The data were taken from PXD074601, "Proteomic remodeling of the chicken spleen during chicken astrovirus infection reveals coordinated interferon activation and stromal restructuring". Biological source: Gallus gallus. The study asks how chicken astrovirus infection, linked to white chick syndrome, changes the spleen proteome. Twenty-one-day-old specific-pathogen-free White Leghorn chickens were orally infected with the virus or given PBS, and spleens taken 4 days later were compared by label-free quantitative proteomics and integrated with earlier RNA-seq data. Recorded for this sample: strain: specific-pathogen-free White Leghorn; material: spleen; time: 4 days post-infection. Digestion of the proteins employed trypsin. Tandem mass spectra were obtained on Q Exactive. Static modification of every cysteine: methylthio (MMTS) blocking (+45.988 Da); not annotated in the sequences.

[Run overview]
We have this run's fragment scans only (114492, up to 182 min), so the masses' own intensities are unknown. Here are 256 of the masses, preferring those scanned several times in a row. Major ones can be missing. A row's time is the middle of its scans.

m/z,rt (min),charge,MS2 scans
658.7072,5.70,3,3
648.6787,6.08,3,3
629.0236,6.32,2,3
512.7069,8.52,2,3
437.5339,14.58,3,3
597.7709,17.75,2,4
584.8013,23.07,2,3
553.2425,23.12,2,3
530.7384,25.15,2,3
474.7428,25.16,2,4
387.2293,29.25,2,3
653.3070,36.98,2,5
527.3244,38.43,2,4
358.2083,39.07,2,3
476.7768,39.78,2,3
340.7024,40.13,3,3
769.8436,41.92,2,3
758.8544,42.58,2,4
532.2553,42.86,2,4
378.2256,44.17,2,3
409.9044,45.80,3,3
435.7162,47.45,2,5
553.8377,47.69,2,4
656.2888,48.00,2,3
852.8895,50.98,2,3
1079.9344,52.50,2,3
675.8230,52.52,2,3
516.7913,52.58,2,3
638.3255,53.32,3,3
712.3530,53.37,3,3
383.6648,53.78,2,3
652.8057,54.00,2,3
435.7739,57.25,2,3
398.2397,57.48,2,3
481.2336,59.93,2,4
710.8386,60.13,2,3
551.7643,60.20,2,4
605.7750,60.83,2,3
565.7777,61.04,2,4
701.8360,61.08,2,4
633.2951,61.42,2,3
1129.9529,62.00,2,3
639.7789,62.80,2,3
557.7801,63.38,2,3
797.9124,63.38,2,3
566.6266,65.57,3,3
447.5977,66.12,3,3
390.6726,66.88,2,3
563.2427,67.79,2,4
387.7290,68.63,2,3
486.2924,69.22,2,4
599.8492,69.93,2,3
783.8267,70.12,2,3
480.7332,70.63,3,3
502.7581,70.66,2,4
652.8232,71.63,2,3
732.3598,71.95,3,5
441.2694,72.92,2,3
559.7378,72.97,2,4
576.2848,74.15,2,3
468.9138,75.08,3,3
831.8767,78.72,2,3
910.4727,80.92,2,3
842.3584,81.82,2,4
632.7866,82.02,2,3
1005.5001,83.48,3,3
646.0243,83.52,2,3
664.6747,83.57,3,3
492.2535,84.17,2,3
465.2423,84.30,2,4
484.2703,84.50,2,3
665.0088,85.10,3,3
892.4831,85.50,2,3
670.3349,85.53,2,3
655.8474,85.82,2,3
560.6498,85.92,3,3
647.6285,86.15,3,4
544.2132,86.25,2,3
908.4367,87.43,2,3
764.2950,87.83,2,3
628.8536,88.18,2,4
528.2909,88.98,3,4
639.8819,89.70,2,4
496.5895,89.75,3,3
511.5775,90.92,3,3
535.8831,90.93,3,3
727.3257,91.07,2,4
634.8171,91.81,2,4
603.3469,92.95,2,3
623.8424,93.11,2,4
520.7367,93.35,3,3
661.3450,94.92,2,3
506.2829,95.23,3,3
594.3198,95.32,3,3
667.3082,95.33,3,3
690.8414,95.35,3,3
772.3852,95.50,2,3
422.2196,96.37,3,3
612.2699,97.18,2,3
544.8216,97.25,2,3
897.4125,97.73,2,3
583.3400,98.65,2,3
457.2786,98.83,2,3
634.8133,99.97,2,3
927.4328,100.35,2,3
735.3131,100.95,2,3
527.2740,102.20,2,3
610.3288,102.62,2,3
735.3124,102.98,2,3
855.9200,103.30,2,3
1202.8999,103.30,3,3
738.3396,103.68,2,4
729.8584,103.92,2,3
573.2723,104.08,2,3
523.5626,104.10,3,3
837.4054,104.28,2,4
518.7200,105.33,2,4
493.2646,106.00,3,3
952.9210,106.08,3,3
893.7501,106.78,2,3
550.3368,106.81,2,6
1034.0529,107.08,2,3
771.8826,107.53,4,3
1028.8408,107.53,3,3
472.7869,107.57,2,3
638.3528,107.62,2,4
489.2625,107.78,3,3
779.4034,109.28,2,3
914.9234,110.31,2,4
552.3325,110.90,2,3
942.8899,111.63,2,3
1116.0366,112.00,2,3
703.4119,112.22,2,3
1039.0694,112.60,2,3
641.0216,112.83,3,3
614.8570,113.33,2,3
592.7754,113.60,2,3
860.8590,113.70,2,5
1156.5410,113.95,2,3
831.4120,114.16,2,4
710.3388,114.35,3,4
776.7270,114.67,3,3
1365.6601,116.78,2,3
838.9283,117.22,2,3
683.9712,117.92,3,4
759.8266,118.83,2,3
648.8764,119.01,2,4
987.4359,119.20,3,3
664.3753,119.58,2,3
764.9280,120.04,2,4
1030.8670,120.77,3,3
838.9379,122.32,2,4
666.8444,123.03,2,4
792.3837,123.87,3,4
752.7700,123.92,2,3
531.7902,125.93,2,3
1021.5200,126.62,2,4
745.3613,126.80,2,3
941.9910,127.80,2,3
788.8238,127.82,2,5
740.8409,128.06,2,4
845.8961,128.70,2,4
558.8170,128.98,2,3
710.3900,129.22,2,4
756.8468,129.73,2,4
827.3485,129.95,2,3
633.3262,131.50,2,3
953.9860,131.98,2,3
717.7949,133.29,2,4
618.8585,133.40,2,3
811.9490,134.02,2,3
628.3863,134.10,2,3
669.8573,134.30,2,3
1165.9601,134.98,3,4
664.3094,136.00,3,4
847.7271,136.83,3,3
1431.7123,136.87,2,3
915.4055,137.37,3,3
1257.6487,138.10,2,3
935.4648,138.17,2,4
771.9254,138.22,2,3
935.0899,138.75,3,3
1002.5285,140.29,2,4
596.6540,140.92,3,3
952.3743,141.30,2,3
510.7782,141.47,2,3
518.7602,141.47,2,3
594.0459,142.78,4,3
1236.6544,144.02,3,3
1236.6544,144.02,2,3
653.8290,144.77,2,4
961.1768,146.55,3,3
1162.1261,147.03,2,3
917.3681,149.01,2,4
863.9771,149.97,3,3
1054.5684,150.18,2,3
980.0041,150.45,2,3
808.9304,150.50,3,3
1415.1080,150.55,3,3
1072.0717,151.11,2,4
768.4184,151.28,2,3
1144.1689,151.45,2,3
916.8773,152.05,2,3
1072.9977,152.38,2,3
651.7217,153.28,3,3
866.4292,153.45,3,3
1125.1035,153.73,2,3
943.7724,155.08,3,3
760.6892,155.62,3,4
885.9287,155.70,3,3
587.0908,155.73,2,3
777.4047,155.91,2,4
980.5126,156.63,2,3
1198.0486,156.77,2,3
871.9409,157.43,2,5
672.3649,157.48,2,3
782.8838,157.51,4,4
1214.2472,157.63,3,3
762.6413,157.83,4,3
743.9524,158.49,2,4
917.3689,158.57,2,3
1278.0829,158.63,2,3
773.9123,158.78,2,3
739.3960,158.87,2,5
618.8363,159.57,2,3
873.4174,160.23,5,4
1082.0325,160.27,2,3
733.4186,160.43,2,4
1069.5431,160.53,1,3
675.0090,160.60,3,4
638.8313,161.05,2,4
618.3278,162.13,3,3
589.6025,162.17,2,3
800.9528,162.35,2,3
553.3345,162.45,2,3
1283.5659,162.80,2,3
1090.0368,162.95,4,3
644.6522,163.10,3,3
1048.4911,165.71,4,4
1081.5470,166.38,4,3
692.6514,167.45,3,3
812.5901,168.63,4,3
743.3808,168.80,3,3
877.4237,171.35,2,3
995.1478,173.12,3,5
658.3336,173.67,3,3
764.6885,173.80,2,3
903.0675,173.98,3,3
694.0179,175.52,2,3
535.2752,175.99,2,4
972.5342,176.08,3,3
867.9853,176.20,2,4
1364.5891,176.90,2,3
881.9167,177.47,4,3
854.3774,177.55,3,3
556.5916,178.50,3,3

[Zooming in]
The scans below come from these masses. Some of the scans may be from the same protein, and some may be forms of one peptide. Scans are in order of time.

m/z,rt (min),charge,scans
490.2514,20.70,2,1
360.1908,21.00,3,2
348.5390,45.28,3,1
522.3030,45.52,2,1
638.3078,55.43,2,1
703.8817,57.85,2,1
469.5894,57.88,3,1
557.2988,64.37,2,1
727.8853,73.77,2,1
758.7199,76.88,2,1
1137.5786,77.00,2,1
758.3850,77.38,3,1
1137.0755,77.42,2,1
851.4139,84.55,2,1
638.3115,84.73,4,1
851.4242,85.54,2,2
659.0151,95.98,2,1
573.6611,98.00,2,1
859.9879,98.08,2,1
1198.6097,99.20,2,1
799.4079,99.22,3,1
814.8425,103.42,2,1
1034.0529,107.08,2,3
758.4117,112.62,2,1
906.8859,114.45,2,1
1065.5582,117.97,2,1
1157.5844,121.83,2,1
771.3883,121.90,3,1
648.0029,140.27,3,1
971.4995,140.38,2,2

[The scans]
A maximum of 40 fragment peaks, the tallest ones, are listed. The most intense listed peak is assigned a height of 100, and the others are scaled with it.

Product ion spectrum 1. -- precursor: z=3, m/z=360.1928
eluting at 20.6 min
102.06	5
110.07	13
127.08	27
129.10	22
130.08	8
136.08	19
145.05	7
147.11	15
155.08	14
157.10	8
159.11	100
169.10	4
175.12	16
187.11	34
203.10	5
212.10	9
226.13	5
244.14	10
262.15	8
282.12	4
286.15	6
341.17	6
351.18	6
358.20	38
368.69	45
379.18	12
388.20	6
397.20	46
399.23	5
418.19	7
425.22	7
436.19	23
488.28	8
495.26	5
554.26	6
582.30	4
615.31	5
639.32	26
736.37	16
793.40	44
Suggested sequence: VSVGPGSHPNK (confident, 99%)
From: Filamin (Q90WF1)
Annotated peaks: 110.07 (immonium H); 155.08 (int. GP); 159.11 (a2); 169.10 (b2-H2O); 187.11 (b2); 212.10 (int. PN); 368.69 (y7^2); 388.20 (y8-H2O^2); 397.20 (y8^2); 436.19 (int. SHPN); 495.26 (y4); 582.30 (y5); 639.32 (y6); 736.37 (y7); 793.40 (y8)

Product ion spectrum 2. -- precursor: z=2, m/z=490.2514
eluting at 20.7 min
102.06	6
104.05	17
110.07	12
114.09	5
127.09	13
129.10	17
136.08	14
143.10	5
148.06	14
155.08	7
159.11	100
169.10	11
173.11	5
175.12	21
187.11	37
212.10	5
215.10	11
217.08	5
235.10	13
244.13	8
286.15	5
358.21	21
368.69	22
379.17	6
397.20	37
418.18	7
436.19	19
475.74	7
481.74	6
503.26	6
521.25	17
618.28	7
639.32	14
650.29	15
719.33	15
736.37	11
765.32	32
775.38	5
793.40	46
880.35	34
Compared with scan 1, the neutral mass is about 99.07 Da lighter. Recurring here: that scan's y6, y7, y7^2, y8 and y8^2.
Suggested sequence: SVGPGSHPNK (likely, 70%)
From: Filamin (Q90WF1), if the peptide is right
Annotated peaks: 110.07 (immonium H); 127.09 (int. GP-CO); 155.08 (int. GP); 159.11 (a2); 169.10 (b2-H2O); 187.11 (b2); 212.10 (int. PN); 244.13 (b3); 358.21 (y3); 368.69 (y7^2); 379.17 (int. PGSH); 397.20 (y8^2); 436.19 (int. SHPN); 481.74 (p-NH3^2); 639.32 (y6); 736.37 (y7); 775.38 (y8-H2O); 793.40 (y8)

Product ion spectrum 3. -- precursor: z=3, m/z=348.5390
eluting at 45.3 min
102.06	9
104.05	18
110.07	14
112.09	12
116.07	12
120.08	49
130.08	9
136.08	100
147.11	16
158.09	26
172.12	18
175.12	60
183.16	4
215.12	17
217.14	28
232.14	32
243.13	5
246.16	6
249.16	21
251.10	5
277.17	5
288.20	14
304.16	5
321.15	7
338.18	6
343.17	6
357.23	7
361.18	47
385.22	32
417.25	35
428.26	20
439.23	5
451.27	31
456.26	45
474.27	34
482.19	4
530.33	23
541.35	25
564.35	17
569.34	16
Suggested sequence: RVEALLEGR at M+1 (confident, 99%)
From: Filamin (Q90WF1)
Annotated peaks: 102.06 (immonium E); 112.09 (immonium R-NH3); 120.08 (b2-NH3^2); 158.09 (y1-NH3); 175.12 (y1); 232.14 (y2); 243.13 (int. LE); 343.17 (y3-H2O); 357.23 (a3); 361.18 (y3); 385.22 (b3); 428.26 (a4); 439.23 (b4-NH3); 456.26 (b4); 474.27 (y4); 541.35 (a5); 569.34 (b5)

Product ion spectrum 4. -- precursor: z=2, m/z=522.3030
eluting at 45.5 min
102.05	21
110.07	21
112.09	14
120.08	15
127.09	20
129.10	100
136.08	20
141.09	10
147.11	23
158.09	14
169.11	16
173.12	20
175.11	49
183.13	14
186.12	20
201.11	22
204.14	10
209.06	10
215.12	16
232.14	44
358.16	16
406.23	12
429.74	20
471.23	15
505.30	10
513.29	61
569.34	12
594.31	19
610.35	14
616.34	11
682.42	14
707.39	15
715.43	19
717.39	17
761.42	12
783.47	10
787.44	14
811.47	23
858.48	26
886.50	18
Suggested sequence: RVEALLEGR at M+1 (confident, 99%)
From: Filamin (Q90WF1)
Annotated peaks: 102.05 (immonium E); 112.09 (immonium R-NH3); 158.09 (y1-NH3); 232.14 (y2); 513.29 (p-NH3^2); 569.34 (b5); 682.42 (b6); 783.47 (a7); 787.44 (y7); 811.47 (b7); 886.50 (y8)

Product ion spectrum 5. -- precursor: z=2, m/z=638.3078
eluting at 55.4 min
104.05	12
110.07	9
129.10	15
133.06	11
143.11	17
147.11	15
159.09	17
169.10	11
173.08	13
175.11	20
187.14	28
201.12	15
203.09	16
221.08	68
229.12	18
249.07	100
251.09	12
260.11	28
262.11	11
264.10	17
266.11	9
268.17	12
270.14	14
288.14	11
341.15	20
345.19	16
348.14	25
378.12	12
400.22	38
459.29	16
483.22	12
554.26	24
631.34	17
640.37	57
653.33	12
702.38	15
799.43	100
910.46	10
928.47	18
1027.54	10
Suggested sequence: VCVEPAGDAAAVK (confident, 99%)
From: Filamin (Q90WF1)
Annotated peaks: 147.11 (y1); 221.08 (a2); 229.12 (int. VE); 249.07 (b2); 341.15 (int. PAGD); 348.14 (b3); 400.22 (y9^2); 459.29 (y5); 483.22 (int. PAGDAA); 631.34 (y7); 702.38 (y8); 799.43 (y9); 910.46 (y10-H2O); 928.47 (y10); 1027.54 (y11)

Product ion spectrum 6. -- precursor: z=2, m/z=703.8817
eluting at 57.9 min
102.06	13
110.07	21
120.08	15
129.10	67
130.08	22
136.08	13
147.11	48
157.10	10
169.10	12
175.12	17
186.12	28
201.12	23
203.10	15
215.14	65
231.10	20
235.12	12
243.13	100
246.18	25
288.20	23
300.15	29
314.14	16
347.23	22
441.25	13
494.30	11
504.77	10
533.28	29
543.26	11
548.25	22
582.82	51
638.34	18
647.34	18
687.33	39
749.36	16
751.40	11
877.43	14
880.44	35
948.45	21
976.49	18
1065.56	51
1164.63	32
Suggested sequence: LEVGKEQEFTVK (confident, 99%)
From: Filamin (Q90WF1)
Annotated peaks: 120.08 (immonium F); 147.11 (y1); 201.12 (int. TV); 215.14 (a2); 243.13 (b2); 246.18 (y2); 347.23 (y3); 494.30 (y4); 504.77 (y8^2); 533.28 (y9^2); 582.82 (y10^2); 638.34 (y11-H2O^2); 647.34 (y11^2); 751.40 (y6); 880.44 (y7); 1065.56 (y9); 1164.63 (y10)

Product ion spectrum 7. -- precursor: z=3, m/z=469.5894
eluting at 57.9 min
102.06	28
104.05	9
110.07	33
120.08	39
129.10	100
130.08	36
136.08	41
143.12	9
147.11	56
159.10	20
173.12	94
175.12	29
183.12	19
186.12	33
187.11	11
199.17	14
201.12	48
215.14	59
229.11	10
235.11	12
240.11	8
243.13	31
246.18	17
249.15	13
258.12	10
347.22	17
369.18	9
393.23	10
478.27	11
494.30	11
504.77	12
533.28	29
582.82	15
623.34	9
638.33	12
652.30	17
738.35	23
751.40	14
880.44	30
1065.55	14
Same neutral mass as scan 6, in a different charge state and at about the same time. Recurring here: that scan's y2, y4, y6, y7, y8^2, y9, y9^2 and y10^2.
Suggested sequence: LEVGKEQEFTVK (confident, 99%)
From: Filamin (Q90WF1)
Annotated peaks: 102.06 (immonium E); 120.08 (immonium F); 129.10 (y1-H2O); 130.08 (y1-NH3); 147.11 (y1); 215.14 (a2); 243.13 (b2); 246.18 (y2); 494.30 (y4); 504.77 (y8^2); 533.28 (y9^2); 582.82 (y10^2); 623.34 (y5); 638.33 (y11-H2O^2); 751.40 (y6); 880.44 (y7); 1065.55 (y9)

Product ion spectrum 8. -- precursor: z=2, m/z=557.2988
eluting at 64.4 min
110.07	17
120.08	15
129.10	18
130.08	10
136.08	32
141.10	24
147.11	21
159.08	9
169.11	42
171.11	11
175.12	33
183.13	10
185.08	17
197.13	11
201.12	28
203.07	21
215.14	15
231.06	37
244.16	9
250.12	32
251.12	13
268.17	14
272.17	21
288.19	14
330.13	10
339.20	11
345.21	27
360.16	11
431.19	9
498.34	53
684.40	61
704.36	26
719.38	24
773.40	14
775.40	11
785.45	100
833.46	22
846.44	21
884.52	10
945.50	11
Suggested sequence: APVAAPFDPTK (confident, 99%)
From: Filamin (Q90WF1)
Annotated peaks: 120.08 (immonium F); 141.10 (a2); 268.17 (b3); 339.20 (b4); 345.21 (y3); 704.36 (y6); 775.40 (y7); 846.44 (y8); 945.50 (y9)

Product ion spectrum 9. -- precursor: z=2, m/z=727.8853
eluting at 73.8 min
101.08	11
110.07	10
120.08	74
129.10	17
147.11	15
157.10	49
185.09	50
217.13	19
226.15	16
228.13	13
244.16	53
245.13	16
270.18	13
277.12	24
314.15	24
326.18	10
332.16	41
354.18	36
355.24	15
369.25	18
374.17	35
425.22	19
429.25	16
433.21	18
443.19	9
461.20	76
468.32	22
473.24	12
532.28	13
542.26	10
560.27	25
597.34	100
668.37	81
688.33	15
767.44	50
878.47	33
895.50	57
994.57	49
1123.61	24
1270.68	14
Suggested sequence: SPFEVQVAPAGGAPK (confident, 99%)
From: Filamin (Q90WF1)
Annotated peaks: 120.08 (immonium F); 147.11 (y1); 157.10 (a2); 185.09 (b2); 228.13 (int. VQ); 244.16 (y2); 277.12 (int. FE); 314.15 (b3-H2O); 332.16 (b3); 374.17 (int. PFE); 429.25 (y5); 433.21 (a4); 443.19 (b4-H2O); 461.20 (b4); 473.24 (int. PFEV); 532.28 (a5); 542.26 (b5-H2O); 560.27 (b5); 597.34 (y7); 668.37 (y8); 688.33 (b6); 767.44 (y9); 878.47 (y10-NH3); 895.50 (y10); 994.57 (y11); 1123.61 (y12); 1270.68 (y13)

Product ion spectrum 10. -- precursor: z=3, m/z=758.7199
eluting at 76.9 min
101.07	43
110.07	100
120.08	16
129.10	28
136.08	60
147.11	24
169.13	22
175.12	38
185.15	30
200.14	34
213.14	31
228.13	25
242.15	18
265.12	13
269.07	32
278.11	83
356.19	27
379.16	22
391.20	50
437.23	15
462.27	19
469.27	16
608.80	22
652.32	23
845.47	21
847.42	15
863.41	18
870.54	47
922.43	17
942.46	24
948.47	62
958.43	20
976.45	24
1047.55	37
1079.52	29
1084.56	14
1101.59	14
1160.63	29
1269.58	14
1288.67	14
Suggested sequence: DGTHTVTYTPVQQGNLEVSVK at M+1 (possible, 60%)
From: Filamin (Q90WF1), if the peptide is right
Annotated peaks: 110.07 (immonium H); 136.08 (immonium Y); 147.11 (y1); 356.19 (int. VQQ); 845.47 (y8); 958.43 (b9-H2O); 976.45 (b9); 1084.56 (y10-NH3); 1101.59 (y10)

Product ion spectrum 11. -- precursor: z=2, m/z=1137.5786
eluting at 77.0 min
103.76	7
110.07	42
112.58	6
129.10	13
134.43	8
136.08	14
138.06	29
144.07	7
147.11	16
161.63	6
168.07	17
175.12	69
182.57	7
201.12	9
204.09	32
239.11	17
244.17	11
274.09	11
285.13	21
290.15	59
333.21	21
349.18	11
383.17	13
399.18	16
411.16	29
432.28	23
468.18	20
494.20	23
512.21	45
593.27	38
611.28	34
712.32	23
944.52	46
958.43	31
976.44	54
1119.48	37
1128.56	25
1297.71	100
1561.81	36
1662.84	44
Suggested sequence: DGTHTVTYTPVQQGNLEVSVK at M+1 (probable, 90%)
From: Filamin (Q90WF1)
Annotated peaks: 110.07 (immonium H); 129.10 (y1-H2O); 136.08 (immonium Y); 147.11 (y1); 201.12 (int. TV); 239.11 (int. TH); 333.21 (y3); 383.17 (a4); 411.16 (b4); 432.28 (y4); 494.20 (b5-H2O); 512.21 (b5); 593.27 (b6-H2O); 611.28 (b6); 712.32 (b7); 958.43 (b9-H2O); 976.44 (b9); 1128.56 (p-NH3^2); 1297.71 (y12); 1561.81 (y14)

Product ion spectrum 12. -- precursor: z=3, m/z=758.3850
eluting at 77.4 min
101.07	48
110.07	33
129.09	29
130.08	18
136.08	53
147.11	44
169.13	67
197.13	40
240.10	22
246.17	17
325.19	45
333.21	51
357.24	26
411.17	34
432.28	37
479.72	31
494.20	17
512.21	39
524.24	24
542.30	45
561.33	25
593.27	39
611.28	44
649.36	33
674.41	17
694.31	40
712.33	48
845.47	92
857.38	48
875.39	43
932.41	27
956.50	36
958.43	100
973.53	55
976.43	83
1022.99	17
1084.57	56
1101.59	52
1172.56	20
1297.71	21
Suggested sequence: DGTHTVTYTPVQQGNLEVSVK (confident, 99%)
From: Filamin (Q90WF1)
Annotated peaks: 101.07 (immonium Q); 110.07 (immonium H); 136.08 (immonium Y); 147.11 (y1); 169.13 (int. PV-CO); 197.13 (int. PV); 325.19 (int. PVQ); 333.21 (y3); 411.17 (b4); 432.28 (y4); 479.72 (b9-H2O^2); 494.20 (b5-H2O); 512.21 (b5); 542.30 (y10-H2O^2); 561.33 (y5); 593.27 (b6-H2O); 611.28 (b6); 649.36 (y12^2); 674.41 (y6); 694.31 (b7-H2O); 712.33 (b7); 845.47 (y8); 857.38 (b8-H2O); 875.39 (b8); 956.50 (y9-NH3); 958.43 (b9-H2O); 973.53 (y9); 976.43 (b9); 1084.57 (y10-NH3); 1101.59 (y10); 1172.56 (b11); 1297.71 (y12)

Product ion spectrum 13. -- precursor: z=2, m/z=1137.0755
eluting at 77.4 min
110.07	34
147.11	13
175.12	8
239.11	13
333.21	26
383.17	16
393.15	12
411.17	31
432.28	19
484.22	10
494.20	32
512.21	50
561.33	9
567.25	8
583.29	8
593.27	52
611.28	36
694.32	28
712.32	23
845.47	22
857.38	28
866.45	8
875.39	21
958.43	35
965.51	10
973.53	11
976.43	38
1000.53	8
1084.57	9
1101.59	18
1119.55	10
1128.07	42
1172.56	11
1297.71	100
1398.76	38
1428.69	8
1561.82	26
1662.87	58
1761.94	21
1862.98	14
Same neutral mass as scan 12, in a different charge state and at about the same time. Shared peaks include scan 12's y1, y3, y4, y5, y8, y9, y10 and y12.
Suggested sequence: DGTHTVTYTPVQQGNLEVSVK (confident, 99%)
From: Filamin (Q90WF1)
Annotated peaks: 110.07 (immonium H); 147.11 (y1); 239.11 (int. TH); 333.21 (y3); 383.17 (a4); 393.15 (b4-H2O); 411.17 (b4); 432.28 (y4); 484.22 (a5); 494.20 (b5-H2O); 512.21 (b5); 561.33 (y5); 593.27 (b6-H2O); 611.28 (b6); 694.32 (b7-H2O); 712.32 (b7); 845.47 (y8); 857.38 (b8-H2O); 875.39 (b8); 958.43 (b9-H2O); 973.53 (y9); 976.43 (b9); 1000.53 (y18^2); 1084.57 (y10-NH3); 1101.59 (y10); 1128.07 (p-H2O^2); 1172.56 (b11); 1297.71 (y12); 1398.76 (y13); 1428.69 (b13); 1561.82 (y14); 1662.87 (y15); 1761.94 (y16); 1862.98 (y17)

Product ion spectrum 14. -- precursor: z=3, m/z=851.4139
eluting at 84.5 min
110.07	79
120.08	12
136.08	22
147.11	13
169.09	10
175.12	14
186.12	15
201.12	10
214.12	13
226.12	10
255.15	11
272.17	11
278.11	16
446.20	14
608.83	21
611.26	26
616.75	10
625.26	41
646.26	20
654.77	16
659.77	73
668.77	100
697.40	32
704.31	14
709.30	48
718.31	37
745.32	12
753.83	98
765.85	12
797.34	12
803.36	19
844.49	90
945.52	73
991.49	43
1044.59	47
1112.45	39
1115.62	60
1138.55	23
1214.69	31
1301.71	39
Suggested sequence: CSYRPTAEGTHSVAVTFGGTPIPR at M+2 (probable, 90%)
From: Filamin (Q90WF1)
Annotated peaks: 110.07 (immonium H); 120.08 (immonium F); 136.08 (immonium Y); 175.12 (y1); 201.12 (int. VT); 255.15 (y2-NH3); 272.17 (y2); 625.26 (b11^2); 659.77 (b12-H2O^2); 668.77 (b12^2); 697.40 (y7); 709.30 (b13-H2O^2); 718.31 (b13^2); 745.32 (b14-NH3^2); 753.83 (b14^2); 803.36 (b15^2); 945.52 (y9); 1044.59 (y10); 1112.45 (b10); 1115.62 (y11); 1214.69 (y12); 1301.71 (y13)

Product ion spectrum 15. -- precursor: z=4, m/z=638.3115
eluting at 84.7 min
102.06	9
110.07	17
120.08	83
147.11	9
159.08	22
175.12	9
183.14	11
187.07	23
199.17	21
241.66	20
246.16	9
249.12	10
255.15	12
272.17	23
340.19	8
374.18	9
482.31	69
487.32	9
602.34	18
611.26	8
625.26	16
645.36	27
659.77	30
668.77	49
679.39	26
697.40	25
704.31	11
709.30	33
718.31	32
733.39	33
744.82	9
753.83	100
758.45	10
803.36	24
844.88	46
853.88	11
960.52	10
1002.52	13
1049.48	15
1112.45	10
Suggested sequence: CSYRPTAEGTHSVAVTFGGTPIPR (probable, 90%)
From: Filamin (Q90WF1)
Annotated peaks: 102.06 (immonium E); 110.07 (immonium H); 120.08 (immonium F); 159.08 (int. GT); 175.12 (y1); 241.66 (y4^2); 249.12 (int. TF); 255.15 (y2-NH3); 272.17 (y2); 482.31 (y4); 625.26 (b11^2); 659.77 (b12-H2O^2); 668.77 (b12^2); 679.39 (y7-H2O); 697.40 (y7); 709.30 (b13-H2O^2); 718.31 (b13^2); 744.82 (b14-H2O^2); 753.83 (b14^2); 803.36 (b15^2); 844.88 (b16-H2O^2); 853.88 (b16^2); 1112.45 (b10)

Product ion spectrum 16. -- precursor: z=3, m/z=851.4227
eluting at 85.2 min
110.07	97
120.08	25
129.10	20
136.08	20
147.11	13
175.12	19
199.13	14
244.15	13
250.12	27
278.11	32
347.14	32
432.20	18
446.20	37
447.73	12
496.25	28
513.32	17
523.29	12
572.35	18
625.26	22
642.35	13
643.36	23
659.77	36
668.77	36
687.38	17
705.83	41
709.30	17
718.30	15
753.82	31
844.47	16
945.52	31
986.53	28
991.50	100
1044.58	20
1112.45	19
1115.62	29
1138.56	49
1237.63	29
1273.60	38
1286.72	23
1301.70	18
Suggested sequence: CSYRPTAEGTHSVAVTFGGTPIPR at M+2 (probable, 90%)
From: Filamin (Q90WF1)
Annotated peaks: 110.07 (immonium H); 120.08 (immonium F); 136.08 (immonium Y); 175.12 (y1); 625.26 (b11^2); 642.35 (y13-H2O^2); 659.77 (b12-H2O^2); 668.77 (b12^2); 709.30 (b13-H2O^2); 718.30 (b13^2); 753.82 (b14^2); 844.47 (y8); 945.52 (y9); 1044.58 (y10); 1112.45 (b10); 1115.62 (y11); 1301.70 (y13)

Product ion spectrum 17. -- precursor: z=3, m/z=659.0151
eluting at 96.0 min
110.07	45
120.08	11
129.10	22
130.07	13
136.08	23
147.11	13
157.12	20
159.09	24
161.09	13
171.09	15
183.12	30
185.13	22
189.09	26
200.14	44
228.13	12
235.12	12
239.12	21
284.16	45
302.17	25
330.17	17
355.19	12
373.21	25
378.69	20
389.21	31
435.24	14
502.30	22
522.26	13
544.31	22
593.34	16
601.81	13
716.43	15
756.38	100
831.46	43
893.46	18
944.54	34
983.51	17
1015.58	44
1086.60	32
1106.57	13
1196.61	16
Suggested sequence: HTAVLAWGGVNIPHSPYR (confident, 99%)
From: Filamin (Q90WF1)
Annotated peaks: 110.07 (immonium H); 136.08 (immonium Y); 239.12 (b2); 330.17 (y5^2); 378.69 (y6^2); 435.24 (y3); 593.34 (b6); 756.38 (y6); 893.46 (b9); 983.51 (y8); 1106.57 (b11); 1196.61 (y11)
Probably mixed in: TSIAIDTIINQK (2+), giving 189.09 (b2); 302.17 (b3); 373.21 (b4); 389.21 (y3); 502.30 (y4); 716.43 (y6); 831.46 (y7); 944.54 (y8); 1015.58 (y9)

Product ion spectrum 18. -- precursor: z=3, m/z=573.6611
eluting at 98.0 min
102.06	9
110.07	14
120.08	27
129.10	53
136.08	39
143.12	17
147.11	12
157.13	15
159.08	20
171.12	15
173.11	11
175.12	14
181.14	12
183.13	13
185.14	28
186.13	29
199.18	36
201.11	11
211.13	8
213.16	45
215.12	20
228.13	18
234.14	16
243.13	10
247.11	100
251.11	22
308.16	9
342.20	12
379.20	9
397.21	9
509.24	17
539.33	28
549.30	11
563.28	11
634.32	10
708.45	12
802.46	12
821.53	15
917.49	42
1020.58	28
Suggested sequence: TGLELGKPTQFTVLSK (possible, 60%)
From: Filamin (Q90WF1), if the peptide is right
Annotated peaks: 102.06 (immonium E); 120.08 (immonium F); 147.11 (y1); 234.14 (y2); 1020.58 (y9)

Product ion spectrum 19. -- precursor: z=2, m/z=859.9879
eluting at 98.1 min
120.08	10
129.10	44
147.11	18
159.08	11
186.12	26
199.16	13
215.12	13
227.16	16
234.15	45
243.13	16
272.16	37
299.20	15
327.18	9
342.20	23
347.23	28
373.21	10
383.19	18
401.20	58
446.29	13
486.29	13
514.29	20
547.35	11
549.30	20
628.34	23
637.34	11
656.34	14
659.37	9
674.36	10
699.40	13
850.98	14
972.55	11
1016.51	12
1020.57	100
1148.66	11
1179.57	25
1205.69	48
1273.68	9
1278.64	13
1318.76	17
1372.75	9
Suggested sequence: TGLELGKPTQFTVLSK (confident, 99%)
From: Filamin (Q90WF1)
Annotated peaks: 120.08 (immonium F); 129.10 (y1-H2O); 147.11 (y1); 159.08 (b2); 234.15 (y2); 243.13 (int. LE); 272.16 (b3); 347.23 (y3); 373.21 (a4); 383.19 (b4-H2O); 401.20 (b4); 486.29 (a5); 514.29 (b5); 547.35 (y5); 628.34 (b12-H2O^2); 637.34 (b12^2); 674.36 (int. PTQFTV); 699.40 (b7); 850.98 (p-H2O^2); 1020.57 (y9); 1148.66 (y10); 1205.69 (y11); 1273.68 (b12); 1318.76 (y12); 1372.75 (b13)

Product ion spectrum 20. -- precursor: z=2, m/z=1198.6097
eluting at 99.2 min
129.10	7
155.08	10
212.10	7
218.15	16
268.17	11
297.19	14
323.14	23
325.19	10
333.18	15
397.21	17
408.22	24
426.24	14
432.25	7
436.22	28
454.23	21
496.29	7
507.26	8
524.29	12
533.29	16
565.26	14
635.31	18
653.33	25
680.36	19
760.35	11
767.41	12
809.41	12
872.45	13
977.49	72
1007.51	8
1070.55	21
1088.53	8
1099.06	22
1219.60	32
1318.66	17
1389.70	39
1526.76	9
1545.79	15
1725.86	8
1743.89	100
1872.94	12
Suggested sequence: AQGPGLEPTGVAVNQPAEFTVDAK (confident, 99%)
From: Filamin (Q90WF1)
Annotated peaks: 129.10 (y1-H2O); 155.08 (int. GP); 212.10 (int. GPG); 218.15 (y2); 268.17 (int. PGL); 325.19 (int. GPGL); 333.18 (y3); 397.21 (int. PGLE); 426.24 (int. PTGVA); 432.25 (y4); 496.29 (a6); 507.26 (b6-NH3); 524.29 (b6); 533.29 (y5); 635.31 (b7-H2O); 653.33 (b7); 680.36 (y6); 809.41 (y7); 872.45 (y17^2); 977.49 (y9); 1007.51 (b11); 1070.55 (y21^2); 1088.53 (y10-NH3); 1099.06 (y22^2); 1219.60 (y11); 1318.66 (y12); 1389.70 (y13); 1545.79 (y15); 1743.89 (y17); 1872.94 (y18)

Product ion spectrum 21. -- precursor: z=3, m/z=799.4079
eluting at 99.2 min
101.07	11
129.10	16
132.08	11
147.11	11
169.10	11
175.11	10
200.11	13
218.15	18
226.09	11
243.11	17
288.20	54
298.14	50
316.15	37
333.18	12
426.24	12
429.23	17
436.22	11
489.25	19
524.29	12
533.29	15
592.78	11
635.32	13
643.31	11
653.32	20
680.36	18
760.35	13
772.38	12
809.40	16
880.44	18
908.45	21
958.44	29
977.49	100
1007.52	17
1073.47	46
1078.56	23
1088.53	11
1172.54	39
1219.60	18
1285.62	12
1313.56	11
Same neutral mass as scan 20, at another charge and at about the same time. Recurring here: that scan's b11, y2, y3, y5, y6, y7, y9 and y11.
Suggested sequence: AQGPGLEPTGVAVNQPAEFTVDAK (confident, 99%)
From: Filamin (Q90WF1)
Annotated peaks: 147.11 (y1); 218.15 (y2); 298.14 (int. PAE); 316.15 (y3-NH3); 333.18 (y3); 426.24 (int. PTGVA); 489.25 (y9^2); 524.29 (b6); 533.29 (y5); 635.32 (b7-H2O); 653.32 (b7); 680.36 (y6); 809.40 (y7); 880.44 (y8); 908.45 (b10); 977.49 (y9); 1007.52 (b11); 1078.56 (b12); 1088.53 (y10-NH3); 1219.60 (y11)

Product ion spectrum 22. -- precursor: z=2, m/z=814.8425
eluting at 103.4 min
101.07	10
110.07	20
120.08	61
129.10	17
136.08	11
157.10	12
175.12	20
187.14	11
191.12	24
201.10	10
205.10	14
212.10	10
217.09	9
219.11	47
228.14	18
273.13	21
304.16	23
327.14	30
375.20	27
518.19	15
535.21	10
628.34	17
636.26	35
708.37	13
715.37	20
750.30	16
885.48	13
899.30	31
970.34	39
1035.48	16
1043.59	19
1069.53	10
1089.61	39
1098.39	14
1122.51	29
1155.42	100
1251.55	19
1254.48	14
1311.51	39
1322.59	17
Suggested sequence: FAVGVGQACNPSQCR (confident, 99%)
From: Filamin (Q90WF1)
Annotated peaks: 101.07 (immonium Q); 120.08 (immonium F); 175.12 (y1); 191.12 (a2); 212.10 (int. NP); 219.11 (b2); 228.14 (int. AVG); 375.20 (b4); 636.26 (y5); 750.30 (y6); 899.30 (y7); 970.34 (y8); 1098.39 (y9); 1155.42 (y10); 1254.48 (y11); 1311.51 (y12)

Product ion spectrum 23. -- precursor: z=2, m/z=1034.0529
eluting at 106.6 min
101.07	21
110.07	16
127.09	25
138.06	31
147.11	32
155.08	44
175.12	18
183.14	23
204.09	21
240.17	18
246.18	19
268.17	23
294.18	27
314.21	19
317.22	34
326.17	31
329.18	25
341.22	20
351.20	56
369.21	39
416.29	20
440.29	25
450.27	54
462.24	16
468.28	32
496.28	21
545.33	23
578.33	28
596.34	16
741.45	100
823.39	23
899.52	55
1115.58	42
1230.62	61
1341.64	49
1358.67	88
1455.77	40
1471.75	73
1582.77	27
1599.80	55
Suggested sequence: GPLTVQIQDSEGTPVEVAVK (confident, 99%)
From: Filamin (Q90WF1)
Annotated peaks: 101.07 (immonium Q); 127.09 (a2); 147.11 (y1); 155.08 (b2); 240.17 (a3); 246.18 (y2); 268.17 (b3); 314.21 (int. LTV); 317.22 (y3); 326.17 (int. PVE); 329.18 (int. TVQ); 341.22 (a4); 351.20 (b4-H2O); 369.21 (b4); 416.29 (y4); 440.29 (a5); 450.27 (b5-H2O); 468.28 (b5); 496.28 (int. PVEVA); 545.33 (y5); 578.33 (b6-H2O); 596.34 (b6); 741.45 (y7); 899.52 (y9); 1115.58 (y11); 1230.62 (y12); 1341.64 (y13-NH3); 1358.67 (y13)

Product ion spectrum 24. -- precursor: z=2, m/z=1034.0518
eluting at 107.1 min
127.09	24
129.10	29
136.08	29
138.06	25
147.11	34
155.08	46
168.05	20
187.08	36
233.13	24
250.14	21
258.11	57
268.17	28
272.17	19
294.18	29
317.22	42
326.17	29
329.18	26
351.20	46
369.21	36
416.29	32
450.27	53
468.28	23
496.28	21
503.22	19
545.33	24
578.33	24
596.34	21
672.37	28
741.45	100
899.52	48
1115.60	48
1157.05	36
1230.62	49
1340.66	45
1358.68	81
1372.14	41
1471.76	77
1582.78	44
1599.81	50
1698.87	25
The same precursor as scan 23. Shared peaks include scan 23's y3, y4, y5, y7, y9, y11, y12 and y13.
Suggested sequence: GPLTVQIQDSEGTPVEVAVK (confident, 99%)
From: Filamin (Q90WF1)
Annotated peaks: 127.09 (a2); 129.10 (y1-H2O); 147.11 (y1); 155.08 (b2); 268.17 (b3); 317.22 (y3); 326.17 (int. PVE); 329.18 (int. TVQ); 351.20 (b4-H2O); 369.21 (b4); 416.29 (y4); 450.27 (b5-H2O); 468.28 (b5); 496.28 (int. PVEVA); 545.33 (y5); 578.33 (b6-H2O); 596.34 (b6); 741.45 (y7); 899.52 (y9); 1115.60 (y11); 1230.62 (y12); 1340.66 (y13-H2O); 1358.68 (y13); 1471.76 (y14); 1582.78 (y15-NH3); 1599.81 (y15)

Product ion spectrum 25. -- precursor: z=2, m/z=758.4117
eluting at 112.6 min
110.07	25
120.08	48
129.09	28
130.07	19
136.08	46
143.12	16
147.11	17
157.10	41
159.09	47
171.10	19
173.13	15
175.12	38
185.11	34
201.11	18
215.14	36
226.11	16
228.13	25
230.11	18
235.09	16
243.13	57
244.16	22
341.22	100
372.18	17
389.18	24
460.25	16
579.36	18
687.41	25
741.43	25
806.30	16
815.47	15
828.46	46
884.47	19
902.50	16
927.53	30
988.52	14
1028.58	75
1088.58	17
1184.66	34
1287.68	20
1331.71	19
Suggested sequence: SPFGVTVSPAVELGR (confident, 99%)
From: Filamin (Q90WF1)
Annotated peaks: 120.08 (immonium F); 175.12 (y1); 389.18 (b4); 741.43 (y7); 828.46 (y8); 927.53 (y9); 1028.58 (y10); 1184.66 (y12)

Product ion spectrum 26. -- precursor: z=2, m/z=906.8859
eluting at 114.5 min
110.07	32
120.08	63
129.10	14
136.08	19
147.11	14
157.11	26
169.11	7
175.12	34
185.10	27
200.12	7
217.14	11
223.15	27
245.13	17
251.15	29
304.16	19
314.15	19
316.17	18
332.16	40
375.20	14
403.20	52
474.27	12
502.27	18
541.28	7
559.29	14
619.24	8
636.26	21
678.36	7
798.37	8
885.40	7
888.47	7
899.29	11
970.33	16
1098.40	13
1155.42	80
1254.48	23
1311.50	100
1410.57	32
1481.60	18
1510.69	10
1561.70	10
Relative to scan 22, this peptide measures about 184.09 Da heavier. Recurring here: that scan's y1, y5, y7, y8, y9, y10, y11 and y12. Shifted by that mass: scan 22's b2 to 403.20 (b4 here), b4 to 559.29 (b6 here).
Suggested sequence: SPFAVGVGQACNPSQCR (confident, 99%)
From: Filamin (Q90WF1)
Annotated peaks: 120.08 (immonium F); 157.11 (y1-H2O); 175.12 (y1); 217.14 (int. PF-CO); 245.13 (int. PF); 304.16 (a3); 314.15 (b3-H2O); 316.17 (int. PFA); 332.16 (b3); 375.20 (a4); 403.20 (b4); 474.27 (a5); 502.27 (b5); 541.28 (b6-H2O); 559.29 (b6); 619.24 (y5-NH3); 636.26 (y5); 899.29 (y7); 970.33 (y8); 1098.40 (y9); 1155.42 (y10); 1254.48 (y11); 1311.50 (y12); 1410.57 (y13); 1481.60 (y14)

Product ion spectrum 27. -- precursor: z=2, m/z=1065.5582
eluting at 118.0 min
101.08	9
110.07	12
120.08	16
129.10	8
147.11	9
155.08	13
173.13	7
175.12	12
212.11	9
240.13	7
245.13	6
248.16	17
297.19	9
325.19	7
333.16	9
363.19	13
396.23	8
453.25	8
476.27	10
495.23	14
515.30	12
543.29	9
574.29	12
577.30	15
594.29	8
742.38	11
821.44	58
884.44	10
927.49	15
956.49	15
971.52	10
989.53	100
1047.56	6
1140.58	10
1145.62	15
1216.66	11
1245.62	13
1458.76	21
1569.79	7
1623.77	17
Suggested sequence: AFGPGLQGGQAGVPAPFTIDTK at M+1 (confident, 99%)
From: Filamin (Q90WF1)
Annotated peaks: 120.08 (immonium F); 129.10 (y1-H2O); 147.11 (y1); 245.13 (int. PF); 248.16 (y2); 325.19 (int. GPGL); 363.19 (y3); 396.23 (int. PGLQ); 453.25 (int. PGLQG); 476.27 (y4); 515.30 (a6); 543.29 (b6); 821.44 (y7); 927.49 (y19^2); 971.52 (y9-H2O); 989.53 (y9); 1140.58 (b13); 1145.62 (y11); 1216.66 (y12); 1458.76 (y15); 1569.79 (y16-NH3)

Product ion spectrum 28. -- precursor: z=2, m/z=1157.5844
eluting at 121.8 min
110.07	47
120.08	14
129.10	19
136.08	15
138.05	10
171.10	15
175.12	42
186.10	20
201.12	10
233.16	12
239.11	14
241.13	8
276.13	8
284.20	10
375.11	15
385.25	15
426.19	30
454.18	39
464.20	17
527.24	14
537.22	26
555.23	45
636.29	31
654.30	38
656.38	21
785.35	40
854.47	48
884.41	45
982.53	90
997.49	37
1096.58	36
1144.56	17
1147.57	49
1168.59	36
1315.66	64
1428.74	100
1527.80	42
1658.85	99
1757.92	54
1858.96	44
Suggested sequence: GAGMHTVMVLFADQPTPSSPIR at M+2 (confident, 99%)
From: Filamin (Q90WF1)
Annotated peaks: 110.07 (immonium H); 120.08 (immonium F); 175.12 (y1); 201.12 (int. TV); 239.11 (int. HT); 385.25 (y3); 426.19 (a5); 454.18 (b5); 537.22 (b6-H2O); 555.23 (b6); 636.29 (b7-H2O); 654.30 (b7); 656.38 (y6); 785.35 (b8); 854.47 (y8); 884.41 (b9); 982.53 (y9); 997.49 (b10); 1144.56 (b11); 1147.57 (p-H2O^2); 1168.59 (y11); 1315.66 (y12); 1428.74 (y13); 1527.80 (y14); 1658.85 (y15); 1757.92 (y16); 1858.96 (y17)

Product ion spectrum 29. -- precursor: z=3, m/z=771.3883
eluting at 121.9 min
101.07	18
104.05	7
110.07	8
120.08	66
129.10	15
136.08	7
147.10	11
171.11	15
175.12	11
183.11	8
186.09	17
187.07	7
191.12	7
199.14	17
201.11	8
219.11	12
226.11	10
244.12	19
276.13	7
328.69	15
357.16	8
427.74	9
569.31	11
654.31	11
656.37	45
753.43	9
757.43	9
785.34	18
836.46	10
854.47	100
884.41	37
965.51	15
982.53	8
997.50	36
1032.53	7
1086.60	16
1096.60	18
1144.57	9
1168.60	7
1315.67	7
Suggested sequence: GAGMHTVMVLFADQPTPSSPIR (confident, 99%)
From: Filamin (Q90WF1)
Annotated peaks: 104.05 (immonium M); 110.07 (immonium H); 120.08 (immonium F); 175.12 (y1); 186.09 (b3); 191.12 (int. FA-CO); 219.11 (int. FA); 328.69 (y6^2); 427.74 (y8^2); 654.31 (b7); 656.37 (y6); 757.43 (y7); 785.34 (b8); 836.46 (y8-H2O); 854.47 (y8); 884.41 (b9); 965.51 (y9-NH3); 982.53 (y9); 997.50 (b10); 1144.57 (b11); 1168.60 (y11); 1315.67 (y12)

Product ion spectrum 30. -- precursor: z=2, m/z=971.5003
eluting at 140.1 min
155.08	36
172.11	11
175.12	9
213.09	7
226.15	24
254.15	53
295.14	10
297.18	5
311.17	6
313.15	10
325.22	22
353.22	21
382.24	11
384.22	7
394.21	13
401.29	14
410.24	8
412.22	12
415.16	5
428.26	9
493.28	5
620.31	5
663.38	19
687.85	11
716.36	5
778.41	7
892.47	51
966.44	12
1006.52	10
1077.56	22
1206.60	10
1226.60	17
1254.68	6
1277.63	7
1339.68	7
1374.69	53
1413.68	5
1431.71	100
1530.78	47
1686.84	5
Suggested sequence: SAPGVVGPAEADLDFDILR (confident, 99%)
From: Filamin (Q90WF1)
Annotated peaks: 155.08 (int. PG); 175.12 (y1); 254.15 (int. PGV); 295.14 (b4-H2O); 313.15 (b4); 353.22 (int. PGVV); 384.22 (a5); 394.21 (b5-H2O); 401.29 (y3); 410.24 (int. PGVVG); 412.22 (b5); 493.28 (b6-H2O); 663.38 (y5); 687.85 (y12^2); 716.36 (y13^2); 778.41 (y6); 892.47 (y17^2); 1006.52 (y8); 1077.56 (y9); 1206.60 (y10); 1277.63 (y11); 1374.69 (y12); 1431.71 (y13); 1530.78 (y14)

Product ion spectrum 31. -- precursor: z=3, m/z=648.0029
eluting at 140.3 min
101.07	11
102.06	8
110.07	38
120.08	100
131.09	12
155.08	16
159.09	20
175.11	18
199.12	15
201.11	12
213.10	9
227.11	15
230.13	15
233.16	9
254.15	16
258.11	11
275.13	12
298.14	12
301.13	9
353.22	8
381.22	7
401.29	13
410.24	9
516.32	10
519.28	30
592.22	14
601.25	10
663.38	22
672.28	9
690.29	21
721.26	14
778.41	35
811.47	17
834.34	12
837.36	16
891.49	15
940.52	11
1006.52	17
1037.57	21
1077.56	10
The same neutral mass as scan 30, in a different charge state and at about the same time. Shared peaks include scan 30's y3, y5, y6, y8 and y9.
Suggested sequence: SAPGVVGPAEADLDFDILR (probable, 90%)
From: Filamin (Q90WF1)
Annotated peaks: 102.06 (immonium E); 120.08 (immonium F); 254.15 (int. PGV); 353.22 (int. PGVV); 401.29 (y3); 410.24 (int. PGVVG); 516.32 (y4); 663.38 (y5); 778.41 (y6); 891.49 (y7); 1006.52 (y8); 1077.56 (y9)

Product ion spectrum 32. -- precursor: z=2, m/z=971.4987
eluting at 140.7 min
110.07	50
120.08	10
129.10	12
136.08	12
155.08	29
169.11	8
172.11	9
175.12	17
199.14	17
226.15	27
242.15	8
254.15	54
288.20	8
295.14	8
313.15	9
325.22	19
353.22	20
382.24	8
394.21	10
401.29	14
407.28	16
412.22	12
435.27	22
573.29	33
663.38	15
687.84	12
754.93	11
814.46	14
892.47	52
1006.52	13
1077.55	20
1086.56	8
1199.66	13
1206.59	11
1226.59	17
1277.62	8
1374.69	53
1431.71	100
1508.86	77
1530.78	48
Same precursor as scan 30. The peaks in common include that scan's y9, y10, y11, y12, y12^2, y13, y14 and y17^2.
Suggested sequence: SAPGVVGPAEADLDFDILR (confident, 99%)
From: Filamin (Q90WF1)
Annotated peaks: 120.08 (immonium F); 155.08 (int. PG); 175.12 (y1); 199.14 (int. VV); 254.15 (int. PGV); 288.20 (y2); 295.14 (b4-H2O); 313.15 (b4); 353.22 (int. PGVV); 394.21 (b5-H2O); 401.29 (y3); 412.22 (b5); 663.38 (y5); 687.84 (y12^2); 892.47 (y17^2); 1006.52 (y8); 1077.55 (y9); 1206.59 (y10); 1277.62 (y11); 1374.69 (y12); 1431.71 (y13); 1530.78 (y14)

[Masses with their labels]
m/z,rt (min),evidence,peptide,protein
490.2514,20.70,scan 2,SVGPGSHPNK (uncertain),"Filamin (Q90WF1), if the peptide is right"
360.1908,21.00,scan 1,VSVGPGSHPNK,Filamin (Q90WF1)
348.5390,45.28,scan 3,RVEALLEGR at M+1,Filamin (Q90WF1)
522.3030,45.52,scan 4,RVEALLEGR at M+1,Filamin (Q90WF1)
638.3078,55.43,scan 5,VCVEPAGDAAAVK,Filamin (Q90WF1)
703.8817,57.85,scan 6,LEVGKEQEFTVK,Filamin (Q90WF1)
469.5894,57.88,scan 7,LEVGKEQEFTVK,Filamin (Q90WF1)
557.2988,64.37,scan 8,APVAAPFDPTK,Filamin (Q90WF1)
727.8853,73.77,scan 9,SPFEVQVAPAGGAPK,Filamin (Q90WF1)
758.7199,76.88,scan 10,DGTHTVTYTPVQQGNLEVSVK at M+1 (uncertain),"Filamin (Q90WF1), if the peptide is right"
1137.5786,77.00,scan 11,DGTHTVTYTPVQQGNLEVSVK at M+1,Filamin (Q90WF1)
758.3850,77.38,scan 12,DGTHTVTYTPVQQGNLEVSVK,Filamin (Q90WF1)
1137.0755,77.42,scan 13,DGTHTVTYTPVQQGNLEVSVK,Filamin (Q90WF1)
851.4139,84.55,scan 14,CSYRPTAEGTHSVAVTFGGTPIPR at M+2,Filamin (Q90WF1)
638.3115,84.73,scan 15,CSYRPTAEGTHSVAVTFGGTPIPR,Filamin (Q90WF1)
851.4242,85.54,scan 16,CSYRPTAEGTHSVAVTFGGTPIPR at M+2,Filamin (Q90WF1)
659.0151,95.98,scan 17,HTAVLAWGGVNIPHSPYR,Filamin (Q90WF1)
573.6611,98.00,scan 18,TGLELGKPTQFTVLSK (uncertain),"Filamin (Q90WF1), if the peptide is right"
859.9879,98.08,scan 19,TGLELGKPTQFTVLSK,Filamin (Q90WF1)
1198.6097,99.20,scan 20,AQGPGLEPTGVAVNQPAEFTVDAK,Filamin (Q90WF1)
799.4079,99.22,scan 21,AQGPGLEPTGVAVNQPAEFTVDAK,Filamin (Q90WF1)
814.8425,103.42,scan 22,FAVGVGQACNPSQCR,Filamin (Q90WF1)
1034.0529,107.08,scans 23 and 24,GPLTVQIQDSEGTPVEVAVK,Filamin (Q90WF1)
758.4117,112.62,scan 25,SPFGVTVSPAVELGR,Filamin (Q90WF1)
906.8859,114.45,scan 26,SPFAVGVGQACNPSQCR,Filamin (Q90WF1)
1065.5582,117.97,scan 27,AFGPGLQGGQAGVPAPFTIDTK at M+1,Filamin (Q90WF1)
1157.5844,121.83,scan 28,GAGMHTVMVLFADQPTPSSPIR at M+2,Filamin (Q90WF1)
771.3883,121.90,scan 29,GAGMHTVMVLFADQPTPSSPIR,Filamin (Q90WF1)
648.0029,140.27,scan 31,SAPGVVGPAEADLDFDILR,Filamin (Q90WF1)
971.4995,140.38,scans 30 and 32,SAPGVVGPAEADLDFDILR,Filamin (Q90WF1)

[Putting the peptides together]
- Scans 1, 3, 4, 5, 6, 7, 8, 9, 11, 12, 13, 14, 15, 16, 17, 19, 20, 21, 22, 23, 24, 25, 26, 27, 28, 29, 30, 31 and 32: 18 peptides of Filamin (Q90WF1). These scans cover residues 413-421, 428-468, 548-562, 661-684, 689-708, 727-755, 794-812, 826-847, 869-884, 914-934, 943-957, 967-978, 1056-1077, 1136-1146 and 1231-1243 of its 2610 residues. Scans 2, 10 and 18 may belong here too.